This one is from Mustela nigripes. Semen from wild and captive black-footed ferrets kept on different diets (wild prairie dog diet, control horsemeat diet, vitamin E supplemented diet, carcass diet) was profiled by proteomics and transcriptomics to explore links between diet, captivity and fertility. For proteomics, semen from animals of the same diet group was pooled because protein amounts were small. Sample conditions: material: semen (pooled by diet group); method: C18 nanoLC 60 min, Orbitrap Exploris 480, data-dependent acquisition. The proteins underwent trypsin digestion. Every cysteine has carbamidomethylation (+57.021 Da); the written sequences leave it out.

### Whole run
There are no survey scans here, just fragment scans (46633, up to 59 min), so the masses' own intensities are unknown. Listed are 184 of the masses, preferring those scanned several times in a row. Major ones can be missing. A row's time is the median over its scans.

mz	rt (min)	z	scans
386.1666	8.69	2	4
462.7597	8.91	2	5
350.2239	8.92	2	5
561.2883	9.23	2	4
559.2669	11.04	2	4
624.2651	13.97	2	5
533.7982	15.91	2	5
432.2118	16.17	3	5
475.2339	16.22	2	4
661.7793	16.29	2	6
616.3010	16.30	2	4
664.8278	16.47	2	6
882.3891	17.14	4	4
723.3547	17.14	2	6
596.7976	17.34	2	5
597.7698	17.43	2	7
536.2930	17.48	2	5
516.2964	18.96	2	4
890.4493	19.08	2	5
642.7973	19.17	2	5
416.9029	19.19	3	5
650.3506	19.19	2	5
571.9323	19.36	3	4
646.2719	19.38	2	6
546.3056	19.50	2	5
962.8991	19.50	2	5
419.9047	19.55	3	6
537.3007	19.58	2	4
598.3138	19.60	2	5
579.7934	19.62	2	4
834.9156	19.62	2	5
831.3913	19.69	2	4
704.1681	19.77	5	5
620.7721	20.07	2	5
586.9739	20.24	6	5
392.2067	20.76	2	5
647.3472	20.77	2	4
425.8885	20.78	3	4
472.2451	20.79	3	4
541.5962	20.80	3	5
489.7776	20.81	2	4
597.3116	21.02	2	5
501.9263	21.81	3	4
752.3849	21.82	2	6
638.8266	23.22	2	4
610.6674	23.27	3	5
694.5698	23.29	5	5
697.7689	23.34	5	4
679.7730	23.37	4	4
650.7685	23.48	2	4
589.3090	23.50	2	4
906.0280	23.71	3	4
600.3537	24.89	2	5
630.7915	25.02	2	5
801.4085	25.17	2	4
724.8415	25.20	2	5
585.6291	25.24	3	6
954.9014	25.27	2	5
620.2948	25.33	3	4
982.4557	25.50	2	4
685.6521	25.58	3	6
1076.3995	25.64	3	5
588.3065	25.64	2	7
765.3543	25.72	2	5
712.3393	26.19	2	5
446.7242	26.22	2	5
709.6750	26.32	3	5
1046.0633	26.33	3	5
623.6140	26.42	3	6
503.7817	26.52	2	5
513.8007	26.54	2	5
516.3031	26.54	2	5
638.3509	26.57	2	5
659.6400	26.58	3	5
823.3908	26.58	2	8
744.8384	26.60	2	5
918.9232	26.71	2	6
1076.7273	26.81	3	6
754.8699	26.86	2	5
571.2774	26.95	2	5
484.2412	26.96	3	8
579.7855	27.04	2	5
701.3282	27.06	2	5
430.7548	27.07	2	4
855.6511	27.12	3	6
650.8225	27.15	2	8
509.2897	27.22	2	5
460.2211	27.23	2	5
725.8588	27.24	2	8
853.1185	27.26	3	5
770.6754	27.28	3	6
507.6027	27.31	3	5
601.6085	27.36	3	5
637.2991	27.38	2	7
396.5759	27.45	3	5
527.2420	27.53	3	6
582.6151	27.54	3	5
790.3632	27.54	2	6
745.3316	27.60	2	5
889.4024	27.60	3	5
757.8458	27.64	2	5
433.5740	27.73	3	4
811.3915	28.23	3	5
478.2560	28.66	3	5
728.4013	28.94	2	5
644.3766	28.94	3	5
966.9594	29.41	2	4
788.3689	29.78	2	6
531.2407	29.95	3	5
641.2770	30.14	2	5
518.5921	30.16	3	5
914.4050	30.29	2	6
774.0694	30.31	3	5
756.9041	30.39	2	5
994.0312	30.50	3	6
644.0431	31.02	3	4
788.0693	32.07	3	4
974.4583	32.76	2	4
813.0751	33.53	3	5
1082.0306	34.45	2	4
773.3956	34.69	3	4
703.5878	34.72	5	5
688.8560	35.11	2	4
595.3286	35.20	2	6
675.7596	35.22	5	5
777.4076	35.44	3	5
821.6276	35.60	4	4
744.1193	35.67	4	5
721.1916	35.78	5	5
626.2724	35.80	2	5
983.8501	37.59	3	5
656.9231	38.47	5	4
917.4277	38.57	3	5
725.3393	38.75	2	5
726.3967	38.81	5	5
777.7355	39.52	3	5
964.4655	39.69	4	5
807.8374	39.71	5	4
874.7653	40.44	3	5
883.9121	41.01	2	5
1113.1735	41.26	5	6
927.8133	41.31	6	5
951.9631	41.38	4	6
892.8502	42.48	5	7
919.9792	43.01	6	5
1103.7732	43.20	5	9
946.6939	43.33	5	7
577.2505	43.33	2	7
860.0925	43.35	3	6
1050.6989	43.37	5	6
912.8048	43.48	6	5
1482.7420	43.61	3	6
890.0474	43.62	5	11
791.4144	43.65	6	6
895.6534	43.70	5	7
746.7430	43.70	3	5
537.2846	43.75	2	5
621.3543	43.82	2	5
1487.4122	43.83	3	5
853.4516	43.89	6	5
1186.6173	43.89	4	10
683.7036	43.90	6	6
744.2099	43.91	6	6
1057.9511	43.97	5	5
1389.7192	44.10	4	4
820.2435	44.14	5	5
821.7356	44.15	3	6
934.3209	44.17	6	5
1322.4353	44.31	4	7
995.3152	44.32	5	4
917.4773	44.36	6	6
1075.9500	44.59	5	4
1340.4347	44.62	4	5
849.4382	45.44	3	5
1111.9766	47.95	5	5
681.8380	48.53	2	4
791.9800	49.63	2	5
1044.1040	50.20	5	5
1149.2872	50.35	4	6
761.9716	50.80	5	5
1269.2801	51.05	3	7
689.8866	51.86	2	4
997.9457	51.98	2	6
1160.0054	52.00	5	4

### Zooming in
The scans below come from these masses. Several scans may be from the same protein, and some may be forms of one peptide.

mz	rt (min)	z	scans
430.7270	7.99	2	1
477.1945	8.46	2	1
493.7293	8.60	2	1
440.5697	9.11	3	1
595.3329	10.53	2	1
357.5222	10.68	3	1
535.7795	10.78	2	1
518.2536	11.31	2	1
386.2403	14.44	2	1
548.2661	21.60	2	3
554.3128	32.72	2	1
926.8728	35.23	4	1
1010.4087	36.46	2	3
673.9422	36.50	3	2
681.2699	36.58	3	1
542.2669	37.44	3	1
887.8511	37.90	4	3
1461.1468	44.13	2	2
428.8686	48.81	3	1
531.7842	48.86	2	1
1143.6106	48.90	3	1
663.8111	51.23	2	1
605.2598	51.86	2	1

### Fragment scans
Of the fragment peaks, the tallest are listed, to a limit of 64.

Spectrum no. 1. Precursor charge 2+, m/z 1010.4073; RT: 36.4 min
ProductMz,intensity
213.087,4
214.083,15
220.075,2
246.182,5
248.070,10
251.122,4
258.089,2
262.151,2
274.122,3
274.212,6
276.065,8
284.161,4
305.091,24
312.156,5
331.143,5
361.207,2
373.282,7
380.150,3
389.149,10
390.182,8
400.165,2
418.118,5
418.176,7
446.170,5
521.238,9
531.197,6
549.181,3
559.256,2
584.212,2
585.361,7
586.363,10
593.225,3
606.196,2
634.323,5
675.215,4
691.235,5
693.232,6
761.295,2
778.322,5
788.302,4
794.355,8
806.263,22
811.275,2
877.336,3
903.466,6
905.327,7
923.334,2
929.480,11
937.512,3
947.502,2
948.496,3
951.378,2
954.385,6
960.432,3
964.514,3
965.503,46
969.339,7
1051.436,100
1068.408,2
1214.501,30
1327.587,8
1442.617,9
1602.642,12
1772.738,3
Fragment assignments: 246.182 = y2; 361.207 = y3; 521.238 = y4; 634.323 = y5; 794.355 = y6; 954.385 = y7; 1051.436 = y8; 1214.501 = y9; 1327.587 = y10; 1442.617 = y11; 1602.642 = y12; 1772.738 = y14; 248.070 = b2; 305.091 = b3; 418.176 = b4; 693.232 = b6; 400.165 = b4-H2O; 788.302 = b7-H2O; 951.378 = b8-H2O; 220.075 = a2; 390.182 = a4; 258.089 = PC internal; 274.122 = LC internal; 276.065 = CD internal; 331.143 = CGL internal; 389.149 = LCD internal; 446.170 = GLCD internal; 549.181 = CLCD internal; 691.235 = PCCLC internal; 806.263 = PCCLCD internal
Possible sequences: {"SCGLCDLYPCCLCDVK": "secure, 99%"}
Protein: Outer dense fiber protein 1 (ODF1, M3YUL5, Mustela putorius)

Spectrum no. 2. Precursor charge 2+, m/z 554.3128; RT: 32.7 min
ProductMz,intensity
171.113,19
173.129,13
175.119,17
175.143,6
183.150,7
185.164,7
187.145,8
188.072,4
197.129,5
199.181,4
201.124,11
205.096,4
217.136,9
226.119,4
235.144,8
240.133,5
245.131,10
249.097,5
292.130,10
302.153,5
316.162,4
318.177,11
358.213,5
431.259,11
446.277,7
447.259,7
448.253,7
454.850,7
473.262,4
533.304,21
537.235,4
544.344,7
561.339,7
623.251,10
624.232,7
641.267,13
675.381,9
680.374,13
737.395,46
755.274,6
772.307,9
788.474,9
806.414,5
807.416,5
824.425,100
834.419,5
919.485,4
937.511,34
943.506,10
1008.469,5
Fragment assignments: 175.119 = y1; 446.277 = y4; 533.304 = y5; 680.374 = y6; 737.395 = y7; 824.425 = y8; 937.511 = y9; 171.113 = b2; 358.213 = y3-NH3; 806.414 = y8-H2O; 173.129 = LS-CO internal; 201.124 = LS internal; 205.096 = GF internal; 292.130 = SGF internal
Possible sequences: {"GILSGFSATVR": "secure, 99%"}
Protein: Solute carrier family 25 member 3 (M3Y4J6, Mustela putorius)
Probable co-eluting peptide: QHSSSNMVIMLIGNK (3+, m/z 553.62): 318.177 = y3; 431.259 = y4; 544.344 = y5; 641.267 = b6; 772.307 = b7; 788.474 = y7

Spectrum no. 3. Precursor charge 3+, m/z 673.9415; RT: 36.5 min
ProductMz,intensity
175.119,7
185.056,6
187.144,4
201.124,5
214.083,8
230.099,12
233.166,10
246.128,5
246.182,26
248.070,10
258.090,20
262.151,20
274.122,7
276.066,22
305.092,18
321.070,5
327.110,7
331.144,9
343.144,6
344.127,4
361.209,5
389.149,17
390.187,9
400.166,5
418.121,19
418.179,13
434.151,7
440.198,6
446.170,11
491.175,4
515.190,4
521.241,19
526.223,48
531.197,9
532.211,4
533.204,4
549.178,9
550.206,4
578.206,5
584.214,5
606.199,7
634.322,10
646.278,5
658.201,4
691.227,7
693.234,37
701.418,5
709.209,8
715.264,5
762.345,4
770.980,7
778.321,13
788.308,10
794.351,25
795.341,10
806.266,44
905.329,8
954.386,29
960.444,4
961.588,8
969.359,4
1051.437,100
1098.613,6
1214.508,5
The same neutral mass as scan 1, in a different charge state and at about the same time. The peaks in common include that scan's y2, y3, y4, y5, y6, y7, y8 and y9.
Fragment assignments: 246.182 = y2; 361.209 = y3; 521.241 = y4; 634.322 = y5; 794.351 = y6; 954.386 = y7; 1051.437 = y8; 526.223 = y8²⁺; 1214.508 = y9; 248.070 = b2; 305.092 = b3; 418.179 = b4; 578.206 = b5; 693.234 = b6; 400.166 = b4-H2O; 788.308 = b7-H2O; 246.128 = LC-CO internal; 258.090 = PC internal; 274.122 = LC internal; 276.066 = CD internal; 321.070 = CC internal; 331.144 = CGL internal; 389.149 = LCD internal; 418.121 = PCC internal; 434.151 = CCL internal; 446.170 = GLCD internal; 491.175 = CGLC internal; 549.178 = CLCD internal; 806.266 = PCCLCD internal
Possible sequences: {"SCGLCDLYPCCLCDVK": "secure, 99%"}
Protein: Outer dense fiber protein 1 (ODF1, M3YUL5, Mustela putorius)

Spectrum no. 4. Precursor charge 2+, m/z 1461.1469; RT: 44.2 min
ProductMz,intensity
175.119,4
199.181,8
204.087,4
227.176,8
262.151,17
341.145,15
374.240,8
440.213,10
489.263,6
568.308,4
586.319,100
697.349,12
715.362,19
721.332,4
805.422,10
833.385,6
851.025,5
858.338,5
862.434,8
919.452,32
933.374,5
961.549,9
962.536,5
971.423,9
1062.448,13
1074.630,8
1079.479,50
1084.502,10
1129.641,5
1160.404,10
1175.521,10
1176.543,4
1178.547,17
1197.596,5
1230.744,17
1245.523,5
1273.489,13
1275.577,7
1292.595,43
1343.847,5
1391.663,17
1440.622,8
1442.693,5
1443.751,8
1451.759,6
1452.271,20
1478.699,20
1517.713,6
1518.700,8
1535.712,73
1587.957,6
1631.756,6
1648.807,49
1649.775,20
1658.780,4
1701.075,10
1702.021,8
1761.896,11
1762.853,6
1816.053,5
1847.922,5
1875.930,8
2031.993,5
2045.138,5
Fragment assignments: 374.240 = y3; 489.263 = y4; 586.319 = y5; 715.362 = y6; 862.434 = y7; 919.452 = y8; 1079.479 = y9; 1178.547 = y10; 1292.595 = y11; 1391.663 = y12; 1478.699 = y13; 1535.712 = y14; 1648.807 = y15; 1761.896 = y16; 1875.930 = y17; 227.176 = b2; 1160.404 = b10; 1273.489 = b11; 568.308 = y5-H2O; 697.349 = y6-H2O; 1275.577 = y11-NH3; 1517.713 = y14-H2O; 1518.700 = y14-NH3; 1631.756 = y15-NH3; 2031.993 = y19-H2O; 1176.543 = y21-H2O²⁺; 1062.448 = b10-H3PO4; 1175.521 = b11-H3PO4; 199.181 = a2; 341.145 = PDQ internal; 440.213 = PDQV internal
Possible sequences: {"ILAS(ph)SCCSSNILGSVNVCGFEPDQVK": "outside chance, 35%", "ILASS(ph)CCSSNILGSVNVCGFEPDQVK": "outside chance, 30%", "ILASSCCS(ph)SNILGSVNVCGFEPDQVK": "outside chance, 20%", "ILASSCCSS(ph)NILGSVNVCGFEPDQVK": "outside chance, 15%"}
Protein: Outer dense fiber protein 1 (ODF1, M3YUL5, Mustela putorius)

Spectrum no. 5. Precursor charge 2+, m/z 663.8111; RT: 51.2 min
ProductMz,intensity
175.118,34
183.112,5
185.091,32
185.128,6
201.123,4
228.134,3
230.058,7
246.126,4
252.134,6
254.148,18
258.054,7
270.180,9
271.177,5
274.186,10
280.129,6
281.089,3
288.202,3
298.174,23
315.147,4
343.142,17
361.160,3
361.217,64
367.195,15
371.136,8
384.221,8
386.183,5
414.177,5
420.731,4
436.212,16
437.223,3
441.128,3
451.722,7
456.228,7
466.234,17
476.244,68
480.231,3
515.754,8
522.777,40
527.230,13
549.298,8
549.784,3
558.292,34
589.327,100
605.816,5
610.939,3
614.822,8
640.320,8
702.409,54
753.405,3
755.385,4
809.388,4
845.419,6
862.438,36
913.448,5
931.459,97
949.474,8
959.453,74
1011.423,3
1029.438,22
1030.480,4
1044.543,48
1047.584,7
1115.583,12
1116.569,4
Fragment assignments: 175.118 = y1; 274.186 = y2; 361.217 = y3; 476.244 = y4; 589.327 = y5; 702.409 = y6; 862.438 = y7; 1029.438 = y8; 185.091 = b2; 298.174 = b3; 845.419 = y7-NH3; 931.459 = y8-H3PO4; 1011.423 = y8-H2O; 466.234 = y8-H3PO4²⁺; 1044.543 = y9-H3PO4; 522.777 = y9-H3PO4²⁺; 1115.583 = y10-H3PO4; 558.292 = y10-H3PO4²⁺; 367.195 = b4-H3PO4; 527.230 = b5-H3PO4; 270.180 = a3; 614.822 = p-H3PO4²⁺; 185.128 = AL internal; 281.089 = LS(ph) internal
Possible sequences: {"(ac)-AALS(ph)CLLDSVR": "secure, 99%"}
Protein: Outer dense fiber protein 1 (ODF1, M3YUL5, Mustela putorius)

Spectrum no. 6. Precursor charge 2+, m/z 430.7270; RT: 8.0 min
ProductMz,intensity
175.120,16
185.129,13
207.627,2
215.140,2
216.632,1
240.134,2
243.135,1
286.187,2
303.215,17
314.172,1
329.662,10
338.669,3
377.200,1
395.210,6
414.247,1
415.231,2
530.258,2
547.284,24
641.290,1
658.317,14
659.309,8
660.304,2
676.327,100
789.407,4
Fragment assignments: 175.120 = y1; 303.215 = y2; 547.284 = y4; 676.327 = y5; 338.669 = y5²⁺; 789.407 = y6; 395.210 = y6²⁺; 185.129 = b2; 314.172 = b3; 286.187 = y2-NH3; 414.247 = y3-H2O; 415.231 = y3-NH3; 530.258 = y4-NH3; 658.317 = y5-H2O; 329.662 = y5-H2O²⁺; 215.140 = IE-CO internal; 243.135 = IE internal
Possible sequences: {"AIEDEKR": "probable, 95%"}
Protein: Outer dense fiber protein 1 (ODF1, M3YUL5, Mustela putorius)

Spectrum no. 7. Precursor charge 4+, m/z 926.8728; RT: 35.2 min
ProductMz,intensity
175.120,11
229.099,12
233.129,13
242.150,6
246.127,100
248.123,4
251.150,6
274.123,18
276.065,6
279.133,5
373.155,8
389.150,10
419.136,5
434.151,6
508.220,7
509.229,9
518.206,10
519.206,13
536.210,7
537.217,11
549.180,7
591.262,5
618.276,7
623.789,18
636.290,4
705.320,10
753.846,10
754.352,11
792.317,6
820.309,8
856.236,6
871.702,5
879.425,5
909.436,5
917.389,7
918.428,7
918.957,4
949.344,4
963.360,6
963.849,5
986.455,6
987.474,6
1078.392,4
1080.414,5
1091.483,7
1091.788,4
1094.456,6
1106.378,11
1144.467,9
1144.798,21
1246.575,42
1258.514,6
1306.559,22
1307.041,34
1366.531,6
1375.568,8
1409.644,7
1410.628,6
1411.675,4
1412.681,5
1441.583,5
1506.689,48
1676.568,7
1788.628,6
Fragment assignments: 175.120 = y1; 986.455 = y7; 1246.575 = y9; 623.789 = y9²⁺; 1409.644 = y10; 705.320 = y10²⁺; 1506.689 = y11; 753.846 = y11²⁺; 1144.467 = y25³⁺; 274.123 = b2; 434.151 = b3; 549.180 = b4; 820.309 = b18³⁺; 246.127 = a2; 251.150 = LH internal; 276.065 = CD internal; 389.150 = LCD internal; 754.352 = y11²⁺+i; 1144.798 = y25³⁺+i
Possible sequences: {"CLCDLYMHPYCCCDLHPYPYCLCYSKR": "probable, 90%"}
Protein: Outer dense fiber protein 1 (ODF1, M3YUL5, Mustela putorius)

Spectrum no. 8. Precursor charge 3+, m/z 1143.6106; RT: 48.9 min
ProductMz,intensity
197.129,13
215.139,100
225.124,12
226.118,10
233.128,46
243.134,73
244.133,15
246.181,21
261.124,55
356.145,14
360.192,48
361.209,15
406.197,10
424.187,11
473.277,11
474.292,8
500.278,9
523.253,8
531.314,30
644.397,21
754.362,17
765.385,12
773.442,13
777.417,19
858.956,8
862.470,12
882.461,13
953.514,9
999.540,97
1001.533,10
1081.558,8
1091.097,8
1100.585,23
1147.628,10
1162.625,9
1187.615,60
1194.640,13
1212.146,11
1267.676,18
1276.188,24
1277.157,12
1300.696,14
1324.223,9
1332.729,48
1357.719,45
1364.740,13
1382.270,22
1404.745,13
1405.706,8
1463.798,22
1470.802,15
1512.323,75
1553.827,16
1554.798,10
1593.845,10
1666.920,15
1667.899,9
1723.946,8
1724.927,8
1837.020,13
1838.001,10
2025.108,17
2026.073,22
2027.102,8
Fragment assignments: 246.181 = y2; 361.209 = y3; 474.292 = y4; 531.314 = y5; 644.397 = y6; 773.442 = y7; 999.540 = y9; 500.278 = y9²⁺; 1100.585 = y10; 1187.615 = y11; 1300.696 = y12; 1357.719 = y13; 1470.802 = y14; 2025.108 = y19; 1091.097 = y20²⁺; 1147.628 = y21²⁺; 1212.146 = y22²⁺; 1276.188 = y23²⁺; 1332.729 = y24²⁺; 1382.270 = y25²⁺; 1463.798 = y26²⁺; 1512.323 = y27²⁺; 1593.845 = y28²⁺; 243.134 = b2; 406.197 = b3; 765.385 = b6; 1404.745 = b11; 1267.676 = y23-NH3²⁺; 1324.223 = y24-NH3²⁺; 225.124 = b2-H2O; 215.139 = a2; 233.128 = YP-CO internal; 261.124 = YP internal; 356.145 = PEE internal; 360.192 = PYV internal; 424.187 = YPY internal; 473.277 = PYVI internal; 523.253 = YPYV internal
Possible sequences: {"EIYPYVIQELRPTLNELGISTPEELGLDKV": "secure, 99%"}
Protein: Cytochrome c oxidase subunit 5A, mitochondrial (COX5A, M3Z0U2, Mustela putorius)

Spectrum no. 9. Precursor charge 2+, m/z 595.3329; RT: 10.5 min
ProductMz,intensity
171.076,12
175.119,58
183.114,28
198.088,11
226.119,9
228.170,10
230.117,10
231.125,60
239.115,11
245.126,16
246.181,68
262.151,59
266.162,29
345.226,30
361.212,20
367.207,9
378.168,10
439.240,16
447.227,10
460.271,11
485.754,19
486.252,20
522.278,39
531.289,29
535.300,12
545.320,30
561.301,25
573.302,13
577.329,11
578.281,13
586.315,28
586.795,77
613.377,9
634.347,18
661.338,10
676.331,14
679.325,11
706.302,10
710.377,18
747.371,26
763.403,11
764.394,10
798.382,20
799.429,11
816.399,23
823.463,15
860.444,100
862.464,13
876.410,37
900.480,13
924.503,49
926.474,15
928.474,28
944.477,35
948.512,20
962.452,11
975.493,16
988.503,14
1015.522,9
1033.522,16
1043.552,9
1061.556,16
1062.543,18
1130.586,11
Fragment assignments: 246.181 = y2; 361.212 = y3; 460.271 = y4; 710.377 = y6; 823.463 = y7; 924.503 = y8; 1061.556 = y9; 531.289 = y9²⁺; 266.162 = b2; 367.207 = b3; 944.477 = b8; 1043.552 = b9; 522.278 = b9²⁺; 228.170 = y2-H2O; 926.474 = b8-H2O; 378.168 = YVD internal
Possible sequences: {"KHTLSYVDVK": "secure, 99%"}
Protein: Succinate dehydrogenase [ubiquinone] flavoprotein subunit, mitochondrial (SDHA, A0A8U0SN98, Mustela putorius)

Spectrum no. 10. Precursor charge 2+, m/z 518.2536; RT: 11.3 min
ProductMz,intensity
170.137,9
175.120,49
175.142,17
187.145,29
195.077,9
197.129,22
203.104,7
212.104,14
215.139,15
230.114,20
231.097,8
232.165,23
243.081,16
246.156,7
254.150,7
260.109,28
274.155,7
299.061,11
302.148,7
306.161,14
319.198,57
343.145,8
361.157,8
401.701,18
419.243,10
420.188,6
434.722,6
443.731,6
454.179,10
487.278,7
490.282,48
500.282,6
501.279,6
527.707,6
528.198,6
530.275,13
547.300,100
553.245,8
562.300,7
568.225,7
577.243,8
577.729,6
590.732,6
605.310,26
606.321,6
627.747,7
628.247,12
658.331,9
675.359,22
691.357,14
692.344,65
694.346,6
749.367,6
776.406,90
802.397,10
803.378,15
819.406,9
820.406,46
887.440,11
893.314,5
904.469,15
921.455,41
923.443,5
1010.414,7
Fragment assignments: 175.120 = y1; 246.156 = y2; 547.300 = y5; 274.155 = y5²⁺; 675.359 = y6; 776.406 = y7; 904.469 = y8; 260.109 = b2; 361.157 = b3; 530.275 = y5-NH3; 658.331 = y6-NH3; 887.440 = y8-NH3; 443.731 = y8-H2O²⁺; 243.081 = b2-NH3; 343.145 = b3-H2O
Possible sequences: {"MQTQPGFAR": "secure, 99%"}
Protein: Solute carrier family 25 member 3 (M3Y4J6, Mustela putorius)

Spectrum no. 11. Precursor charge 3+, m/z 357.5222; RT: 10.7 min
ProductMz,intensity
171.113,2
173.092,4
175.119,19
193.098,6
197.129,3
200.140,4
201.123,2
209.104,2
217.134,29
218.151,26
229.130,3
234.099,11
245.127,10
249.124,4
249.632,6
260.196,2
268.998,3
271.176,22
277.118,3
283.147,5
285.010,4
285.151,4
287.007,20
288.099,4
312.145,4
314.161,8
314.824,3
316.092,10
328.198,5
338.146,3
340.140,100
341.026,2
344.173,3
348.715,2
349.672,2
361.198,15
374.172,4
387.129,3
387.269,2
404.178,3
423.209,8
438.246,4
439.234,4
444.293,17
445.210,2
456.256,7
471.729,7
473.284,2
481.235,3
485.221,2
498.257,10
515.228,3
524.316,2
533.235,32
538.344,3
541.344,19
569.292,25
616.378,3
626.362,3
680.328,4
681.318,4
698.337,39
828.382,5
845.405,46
Fragment assignments: 175.119 = y1; 361.198 = y2; 498.257 = y3; 249.632 = y3²⁺; 569.292 = y4; 285.151 = y4²⁺; 698.337 = y5; 349.672 = y5²⁺; 845.405 = y6; 423.209 = y6²⁺; 471.729 = y7²⁺; 314.824 = y7³⁺; 344.173 = y2-NH3; 481.235 = y3-NH3; 680.328 = y5-H2O; 828.382 = y6-NH3; 338.146 = EAH internal; 374.172 = PFE internal; 445.210 = PFEA internal
Possible sequences: {"KPFEAHWR": "secure, 99%"}
Protein: Succinate dehydrogenase [ubiquinone] flavoprotein subunit, mitochondrial (SDHA, A0A8U0SN98, Mustela putorius)

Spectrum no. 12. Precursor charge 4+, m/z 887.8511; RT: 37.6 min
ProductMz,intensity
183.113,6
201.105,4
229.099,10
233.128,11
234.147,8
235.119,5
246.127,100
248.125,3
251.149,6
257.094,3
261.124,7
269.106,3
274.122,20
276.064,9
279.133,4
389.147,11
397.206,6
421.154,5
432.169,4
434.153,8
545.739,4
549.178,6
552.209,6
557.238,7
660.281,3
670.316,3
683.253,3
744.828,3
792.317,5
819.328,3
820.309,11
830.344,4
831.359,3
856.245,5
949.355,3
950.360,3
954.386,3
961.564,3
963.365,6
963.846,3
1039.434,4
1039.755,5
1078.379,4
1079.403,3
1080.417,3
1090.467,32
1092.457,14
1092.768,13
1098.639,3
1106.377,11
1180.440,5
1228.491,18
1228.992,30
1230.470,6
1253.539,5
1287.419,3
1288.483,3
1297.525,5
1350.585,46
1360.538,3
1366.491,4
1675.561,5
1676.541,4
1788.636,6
Against scan 7, this peptide measures about 156.09 Da lighter. The peaks in common include scan 7's b2, b3, b4 and b18³⁺. Shifted by that mass, divided by the ion's charge: that scan's y9 to 1090.467 (y8 here), y9²⁺ to 545.739 (y8²⁺ here), y10 to 1253.539 (y9 here), y11 to 1350.585 (y10 here).
Fragment assignments: 234.147 = y2; 397.206 = y3; 557.238 = y4; 670.316 = y5; 830.344 = y6; 1090.467 = y8; 545.739 = y8²⁺; 1253.539 = y9; 1350.585 = y10; 1228.491 = y18²⁺; 819.328 = y18³⁺; 274.122 = b2; 434.153 = b3; 549.178 = b4; 820.309 = b18³⁺; 1288.483 = y19-NH3²⁺; 246.127 = a2; 233.128 = PY-CO internal; 235.119 = HP internal; 251.149 = LH internal; 261.124 = PY internal; 269.106 = MH internal; 276.064 = CD internal; 389.147 = LCD internal; 421.154 = PYC internal; 432.169 = YMH internal; 552.209 = CDLY internal; 856.245 = PYCCCD internal; 1228.992 = y18²⁺+i
Possible sequences: {"CLCDLYMHPYCCCDLHPYPYCLCYSK": "probable, 90%"}
Protein: Outer dense fiber protein 1 (ODF1, M3YUL5, Mustela putorius)

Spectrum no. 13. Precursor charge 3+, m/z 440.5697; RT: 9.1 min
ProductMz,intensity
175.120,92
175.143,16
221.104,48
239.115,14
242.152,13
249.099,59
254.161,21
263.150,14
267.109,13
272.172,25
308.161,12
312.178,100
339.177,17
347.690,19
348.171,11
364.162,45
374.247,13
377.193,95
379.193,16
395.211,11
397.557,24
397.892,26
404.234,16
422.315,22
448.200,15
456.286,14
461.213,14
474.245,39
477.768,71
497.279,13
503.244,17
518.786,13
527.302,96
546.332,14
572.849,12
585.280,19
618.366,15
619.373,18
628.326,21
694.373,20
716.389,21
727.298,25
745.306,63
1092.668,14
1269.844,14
Fragment assignments: 175.120 = y1; 272.172 = y2; 694.373 = y5; 347.690 = y5²⁺; 404.234 = y6²⁺; 477.768 = y7²⁺; 527.302 = y8²⁺; 397.557 = y9³⁺; 267.109 = b2; 254.161 = y2-H2O; 339.177 = y5-NH3²⁺; 518.786 = y8-NH3²⁺; 249.099 = b2-H2O; 348.171 = b3-H2O; 239.115 = a2; 397.892 = y9³⁺+i
Possible sequences: {"EHVFIHERPR": "secure, 99%"}
Protein: Inactive ribonuclease-like protein 10 (RNASE12, A0A8U0NHA6, Mustela putorius)

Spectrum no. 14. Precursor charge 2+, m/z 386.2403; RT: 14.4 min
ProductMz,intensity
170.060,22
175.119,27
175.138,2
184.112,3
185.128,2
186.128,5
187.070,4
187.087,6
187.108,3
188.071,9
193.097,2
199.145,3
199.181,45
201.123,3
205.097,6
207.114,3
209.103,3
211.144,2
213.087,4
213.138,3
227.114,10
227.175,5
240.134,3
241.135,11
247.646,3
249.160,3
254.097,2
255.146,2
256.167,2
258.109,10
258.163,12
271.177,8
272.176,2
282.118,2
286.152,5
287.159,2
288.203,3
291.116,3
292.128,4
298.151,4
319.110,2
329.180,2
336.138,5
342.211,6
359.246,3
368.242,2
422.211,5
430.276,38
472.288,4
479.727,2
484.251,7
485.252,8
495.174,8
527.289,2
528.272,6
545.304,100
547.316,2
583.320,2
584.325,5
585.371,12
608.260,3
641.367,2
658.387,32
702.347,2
Fragment assignments: 175.119 = y1; 288.203 = y2; 430.276 = y4; 545.304 = y5; 658.387 = y6; 227.175 = b2; 271.177 = y2-NH3; 342.211 = y3-NH3; 527.289 = y5-H2O; 528.272 = y5-NH3; 641.367 = y6-NH3; 199.181 = a2; 185.128 = AL internal; 187.070 = DA internal; 256.167 = AAL internal; 258.109 = DAA internal
Possible sequences: {"IIDAALR": "probable, 95%"}
Protein: Cytochrome c oxidase subunit 5A, mitochondrial (COX5A, M3Z0U2, Mustela putorius)

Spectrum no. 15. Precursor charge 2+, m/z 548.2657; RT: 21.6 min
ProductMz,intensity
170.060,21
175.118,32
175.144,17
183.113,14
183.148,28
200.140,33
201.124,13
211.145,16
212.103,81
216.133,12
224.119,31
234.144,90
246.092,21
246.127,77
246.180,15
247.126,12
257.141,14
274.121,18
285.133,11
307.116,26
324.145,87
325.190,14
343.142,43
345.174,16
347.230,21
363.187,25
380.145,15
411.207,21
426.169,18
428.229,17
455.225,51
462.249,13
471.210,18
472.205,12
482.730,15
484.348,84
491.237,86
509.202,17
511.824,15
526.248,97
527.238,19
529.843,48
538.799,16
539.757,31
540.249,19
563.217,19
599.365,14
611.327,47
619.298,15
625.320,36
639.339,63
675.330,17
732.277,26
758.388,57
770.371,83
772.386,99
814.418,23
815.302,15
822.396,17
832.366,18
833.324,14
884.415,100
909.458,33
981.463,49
Fragment assignments: 246.180 = y2; 347.230 = y3; 462.249 = y4; 625.320 = y5; 772.386 = y6; 909.458 = y7; 455.225 = y7²⁺; 324.145 = b2; 471.210 = b3; 539.757 = p-NH3²⁺
Possible sequences: {"WHFYDTVK": "secure, 99%"}
Protein: Succinate dehydrogenase [ubiquinone] flavoprotein subunit, mitochondrial (SDHA, A0A8U0SN98, Mustela putorius)
Probable co-eluting peptide: LPNMIYESK (2+, m/z 547.78): 211.145 = b2; 234.144 = y2; 363.187 = y3; 526.248 = y4; 770.371 = y6; 884.415 = y7; 981.463 = y8

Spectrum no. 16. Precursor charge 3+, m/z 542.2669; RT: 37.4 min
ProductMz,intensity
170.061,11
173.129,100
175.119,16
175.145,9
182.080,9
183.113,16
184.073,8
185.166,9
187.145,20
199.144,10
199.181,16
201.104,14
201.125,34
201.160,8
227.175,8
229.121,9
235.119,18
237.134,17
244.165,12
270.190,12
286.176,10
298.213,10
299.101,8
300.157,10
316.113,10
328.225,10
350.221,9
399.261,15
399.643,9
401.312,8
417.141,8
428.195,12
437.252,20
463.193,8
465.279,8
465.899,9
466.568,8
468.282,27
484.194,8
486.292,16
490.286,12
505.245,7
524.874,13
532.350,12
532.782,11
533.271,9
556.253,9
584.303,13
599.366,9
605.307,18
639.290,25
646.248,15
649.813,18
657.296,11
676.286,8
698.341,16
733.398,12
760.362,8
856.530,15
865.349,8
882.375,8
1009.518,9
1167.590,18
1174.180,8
Fragment assignments: 175.119 = y1; 490.286 = y4; 605.307 = y5; 733.398 = y6; 1009.518 = y8; 1167.590 = y10; 584.303 = y10²⁺; 649.813 = y11²⁺; 698.341 = y12²⁺; 465.899 = y12³⁺; 229.121 = b2; 237.134 = y4-NH3²⁺; 201.125 = a2
Possible sequences: {"LDPMGTFEKDMIAR selected as M+1": "secure, 99%"}
Protein: 2,4-dienoyl-CoA reductase [(3E)-enoyl-CoA-producing], mitochondrial (DECR1, M3YHX1, Mustela putorius)

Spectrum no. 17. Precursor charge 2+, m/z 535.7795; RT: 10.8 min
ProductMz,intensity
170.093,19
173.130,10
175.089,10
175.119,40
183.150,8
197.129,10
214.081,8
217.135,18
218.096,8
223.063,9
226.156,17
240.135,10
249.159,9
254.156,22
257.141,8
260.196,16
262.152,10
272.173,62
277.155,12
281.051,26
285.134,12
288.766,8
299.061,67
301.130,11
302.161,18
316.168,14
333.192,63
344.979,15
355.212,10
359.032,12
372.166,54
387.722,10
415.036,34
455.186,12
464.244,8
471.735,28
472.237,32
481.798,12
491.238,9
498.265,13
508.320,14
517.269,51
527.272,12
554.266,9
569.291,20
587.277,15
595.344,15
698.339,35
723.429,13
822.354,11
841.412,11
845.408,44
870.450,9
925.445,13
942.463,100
The same neutral mass as scan 11, at another charge and at about the same time. Shared peaks include scan 11's y1, y3, y4, y5, y6 and y7²⁺.
Fragment assignments: 175.119 = y1; 498.265 = y3; 569.291 = y4; 698.339 = y5; 845.408 = y6; 942.463 = y7; 471.735 = y7²⁺; 226.156 = b2; 925.445 = y7-NH3; 355.212 = b3-H2O; 527.272 = p-NH3²⁺; 472.237 = y7²⁺+i
Possible sequences: {"KPFEAHWR": "secure, 99%"}
Protein: Succinate dehydrogenase [ubiquinone] flavoprotein subunit, mitochondrial (SDHA, A0A8U0SN98, Mustela putorius)

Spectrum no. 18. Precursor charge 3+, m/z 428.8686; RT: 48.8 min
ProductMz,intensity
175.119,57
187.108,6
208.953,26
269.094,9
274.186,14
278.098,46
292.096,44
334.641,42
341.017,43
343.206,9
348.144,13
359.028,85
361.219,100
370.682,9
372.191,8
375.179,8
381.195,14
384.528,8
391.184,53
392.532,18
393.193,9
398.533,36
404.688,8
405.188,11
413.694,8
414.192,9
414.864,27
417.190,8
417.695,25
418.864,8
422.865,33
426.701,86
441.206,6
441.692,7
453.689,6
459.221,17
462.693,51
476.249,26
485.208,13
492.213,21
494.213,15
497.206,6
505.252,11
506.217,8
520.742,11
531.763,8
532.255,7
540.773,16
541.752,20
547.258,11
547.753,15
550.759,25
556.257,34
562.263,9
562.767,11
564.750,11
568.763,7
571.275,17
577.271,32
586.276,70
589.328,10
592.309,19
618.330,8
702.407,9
Against scan 5, the neutral mass is about 42.02 Da lighter. Shared peaks include that scan's y1, y2, y3, y4, y5 and y6.
Fragment assignments: 175.119 = y1; 274.186 = y2; 361.219 = y3; 476.249 = y4; 589.328 = y5; 702.407 = y6; 343.206 = y3-H2O; 459.221 = y4-NH3; 506.217 = y8-H2O²⁺; 562.767 = y9-H2O²⁺; 422.865 = p-H2O³⁺
Possible sequences: {"AALS(ph)CLLDSVR": "favoured, 70%"}
Protein: Outer dense fiber protein 1 (ODF1, M3YUL5, Mustela putorius), if the peptide is right

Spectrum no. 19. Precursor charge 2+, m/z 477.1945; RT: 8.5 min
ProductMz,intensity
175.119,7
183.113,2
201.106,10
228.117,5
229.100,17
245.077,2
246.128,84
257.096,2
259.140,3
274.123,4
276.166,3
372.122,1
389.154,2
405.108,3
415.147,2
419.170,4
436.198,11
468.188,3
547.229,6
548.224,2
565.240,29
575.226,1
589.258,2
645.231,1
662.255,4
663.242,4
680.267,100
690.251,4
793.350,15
Fragment assignments: 175.119 = y1; 276.166 = y2; 436.198 = y3; 565.240 = y4; 680.267 = y5; 793.350 = y6; 274.123 = b2; 389.154 = b3; 259.140 = y2-NH3; 419.170 = y3-NH3; 547.229 = y4-H2O; 662.255 = y5-H2O; 663.242 = y5-NH3; 246.128 = a2; 468.188 = p-H2O²⁺; 245.077 = DE internal; 405.108 = DEC internal
Possible sequences: {"CIDECTR": "secure, 99%"}
Protein: Outer dense fiber protein 1 (ODF1, M3YUL5, Mustela putorius)

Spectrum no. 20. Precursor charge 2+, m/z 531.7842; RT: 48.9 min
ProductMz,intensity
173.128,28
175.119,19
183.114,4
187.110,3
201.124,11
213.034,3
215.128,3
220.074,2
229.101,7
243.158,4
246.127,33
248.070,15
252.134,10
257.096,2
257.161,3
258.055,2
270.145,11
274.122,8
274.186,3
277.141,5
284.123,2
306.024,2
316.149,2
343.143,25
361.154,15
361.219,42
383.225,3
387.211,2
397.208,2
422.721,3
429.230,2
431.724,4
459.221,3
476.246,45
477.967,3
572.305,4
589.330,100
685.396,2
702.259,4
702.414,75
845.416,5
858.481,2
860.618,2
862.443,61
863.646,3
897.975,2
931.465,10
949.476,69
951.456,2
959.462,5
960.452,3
Relative to scan 5, this peptide measures about 264.05 Da lighter. Recurring here: that scan's y1, y2, y3, y4, y5, y6 and y7.
Fragment assignments: 175.119 = y1; 274.186 = y2; 361.219 = y3; 476.246 = y4; 589.330 = y5; 702.414 = y6; 862.443 = y7; 431.724 = y7²⁺; 949.476 = y8; 201.124 = b2; 361.154 = b3; 257.161 = y2-NH3; 459.221 = y4-NH3; 572.305 = y5-NH3; 845.416 = y7-NH3; 422.721 = y7-H2O²⁺; 931.465 = y8-H2O; 183.114 = b2-H2O; 343.143 = b3-H2O; 173.128 = a2; 220.074 = SC-CO internal; 246.127 = CL-CO internal; 248.070 = SC internal; 274.122 = CL internal; 316.149 = LDS internal
Possible sequences: {"LSCLLDSVR": "secure, 99%"}
Protein: Outer dense fiber protein 1 (ODF1, M3YUL5, Mustela putorius)

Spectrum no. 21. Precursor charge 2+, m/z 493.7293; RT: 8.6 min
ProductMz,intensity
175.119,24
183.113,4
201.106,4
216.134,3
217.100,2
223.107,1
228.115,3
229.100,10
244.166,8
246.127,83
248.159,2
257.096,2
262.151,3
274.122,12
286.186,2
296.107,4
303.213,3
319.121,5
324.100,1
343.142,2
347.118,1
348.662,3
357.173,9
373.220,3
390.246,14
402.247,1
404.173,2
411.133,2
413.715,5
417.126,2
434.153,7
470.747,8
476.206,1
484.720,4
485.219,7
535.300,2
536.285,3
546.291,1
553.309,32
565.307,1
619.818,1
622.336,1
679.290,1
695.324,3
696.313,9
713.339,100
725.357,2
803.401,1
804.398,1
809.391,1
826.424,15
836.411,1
Relative to scan 7, the neutral mass is about 2718.02 Da lighter. Recurring here: scan 7's b2, b3 and y1.
Fragment assignments: 175.119 = y1; 303.213 = y2; 390.246 = y3; 553.309 = y4; 713.339 = y5; 357.173 = y5²⁺; 826.424 = y6; 413.715 = y6²⁺; 274.122 = b2; 434.153 = b3; 286.186 = y2-NH3; 373.220 = y3-NH3; 535.300 = y4-H2O; 536.285 = y4-NH3; 695.324 = y5-H2O; 696.313 = y5-NH3; 348.662 = y5-NH3²⁺; 809.391 = y6-NH3; 246.127 = a2; 484.720 = p-H2O²⁺; 485.219 = p-NH3²⁺; 216.134 = SK internal; 296.107 = CY-CO internal; 324.100 = CY internal; 411.133 = CYS internal
Possible sequences: {"CLCYSKR": "secure, 99%"}
Protein: Outer dense fiber protein 1 (ODF1, M3YUL5, Mustela putorius)

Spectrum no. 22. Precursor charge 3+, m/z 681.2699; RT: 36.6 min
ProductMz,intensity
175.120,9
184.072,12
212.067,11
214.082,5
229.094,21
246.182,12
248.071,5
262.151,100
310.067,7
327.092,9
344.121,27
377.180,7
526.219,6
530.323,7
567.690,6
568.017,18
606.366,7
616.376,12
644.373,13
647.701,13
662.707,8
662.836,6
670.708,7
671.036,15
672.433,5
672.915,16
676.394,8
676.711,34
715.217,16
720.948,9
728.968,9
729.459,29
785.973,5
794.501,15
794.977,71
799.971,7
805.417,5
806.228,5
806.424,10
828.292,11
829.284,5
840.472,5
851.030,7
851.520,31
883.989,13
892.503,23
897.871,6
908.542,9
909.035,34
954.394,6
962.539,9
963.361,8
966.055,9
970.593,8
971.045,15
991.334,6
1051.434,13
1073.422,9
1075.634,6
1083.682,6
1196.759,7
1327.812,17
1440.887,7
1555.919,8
Fragment assignments: 246.182 = y2; 954.394 = y7; 1051.434 = y8; 526.219 = y8²⁺; 897.871 = y14²⁺; 248.071 = b2; 715.217 = b6; 828.292 = b7
Possible sequences: {"SCGLCDLYPCCLCDVK with a sodium ion in place of a proton (+21.982 Da) (unlocalised)": "uncertain, 40%"}
Protein: Outer dense fiber protein 1 (ODF1, M3YUL5, Mustela putorius), if the peptide is right

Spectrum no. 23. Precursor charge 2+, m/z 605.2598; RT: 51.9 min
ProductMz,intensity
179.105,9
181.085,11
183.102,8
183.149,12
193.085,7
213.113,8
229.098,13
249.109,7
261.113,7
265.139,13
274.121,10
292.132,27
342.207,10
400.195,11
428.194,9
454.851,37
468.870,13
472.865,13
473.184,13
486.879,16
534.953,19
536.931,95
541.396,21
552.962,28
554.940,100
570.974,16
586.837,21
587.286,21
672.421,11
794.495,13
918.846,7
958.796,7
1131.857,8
Fragment assignments: no ion series assigned
Possible sequences: unidentified

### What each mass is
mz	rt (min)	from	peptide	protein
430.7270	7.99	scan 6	AIEDEKR	ODF1
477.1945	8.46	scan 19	CIDECTR	ODF1
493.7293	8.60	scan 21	CLCYSKR	ODF1
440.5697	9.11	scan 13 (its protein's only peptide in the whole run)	EHVFIHERPR	RNASE12 (rests on one peptide)
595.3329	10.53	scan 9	KHTLSYVDVK	SDHA
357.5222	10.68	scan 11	KPFEAHWR	SDHA
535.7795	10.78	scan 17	KPFEAHWR	SDHA
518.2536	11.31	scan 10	MQTQPGFAR	Solute carrier family 25 member 3 (M3Y4J6)
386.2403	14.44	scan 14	IIDAALR	COX5A
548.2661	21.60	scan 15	WHFYDTVK	SDHA
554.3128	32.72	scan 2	GILSGFSATVR	Solute carrier family 25 member 3 (M3Y4J6)
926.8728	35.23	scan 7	CLCDLYMHPYCCCDLHPYPYCLCYSKR	ODF1
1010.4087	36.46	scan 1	SCGLCDLYPCCLCDVK	ODF1
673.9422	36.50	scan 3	SCGLCDLYPCCLCDVK	ODF1
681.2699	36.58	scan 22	SCGLCDLYPCCLCDVK plus a sodium ion in place of a proton (+21.982 Da), site not determined (only a guess)	ODF1, if the peptide is right
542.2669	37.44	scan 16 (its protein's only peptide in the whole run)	LDPMGTFEKDMIAR selected as M+1	DECR1 (rests on one peptide)
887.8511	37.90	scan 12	CLCDLYMHPYCCCDLHPYPYCLCYSK	ODF1
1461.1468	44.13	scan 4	ILAS(ph)SCCSSNILGSVNVCGFEPDQVK (site uncertain)	ODF1
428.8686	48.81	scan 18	AALS(ph)CLLDSVR (uncertain)	ODF1, if the peptide is right
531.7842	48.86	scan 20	LSCLLDSVR	ODF1
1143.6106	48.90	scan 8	EIYPYVIQELRPTLNELGISTPEELGLDKV	COX5A
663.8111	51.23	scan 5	(ac)-AALS(ph)CLLDSVR	ODF1
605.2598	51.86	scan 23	unlabelled	-

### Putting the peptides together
- Scans 1, 3, 4, 5, 6, 7, 12, 19, 20 and 21: 9 peptides of Outer dense fiber protein 1 (ODF1, M3YUL5, Mustela putorius). These scans cover residues 2-12, 27-60, 63-78, 96-102 and 114-139 of its 249 residues. Scans 18 and 22 may belong here too.
- Scans 2 and 10: 2 peptides of Solute carrier family 25 member 3 (M3Y4J6, Mustela putorius). These scans cover residues 77-87 and 165-173 of its 337 residues.
- Scans 8 and 14: 2 peptides of Cytochrome c oxidase subunit 5A, mitochondrial (COX5A, M3Z0U2, Mustela putorius). These scans cover residues 90-96 and 123-152 of its 152 residues.
- Scans 9, 11, 15 and 17: 3 peptides of Succinate dehydrogenase [ubiquinone] flavoprotein subunit, mitochondrial (SDHA, A0A8U0SN98, Mustela putorius). These scans cover residues 122-129 and 617-634 of its 665 residues.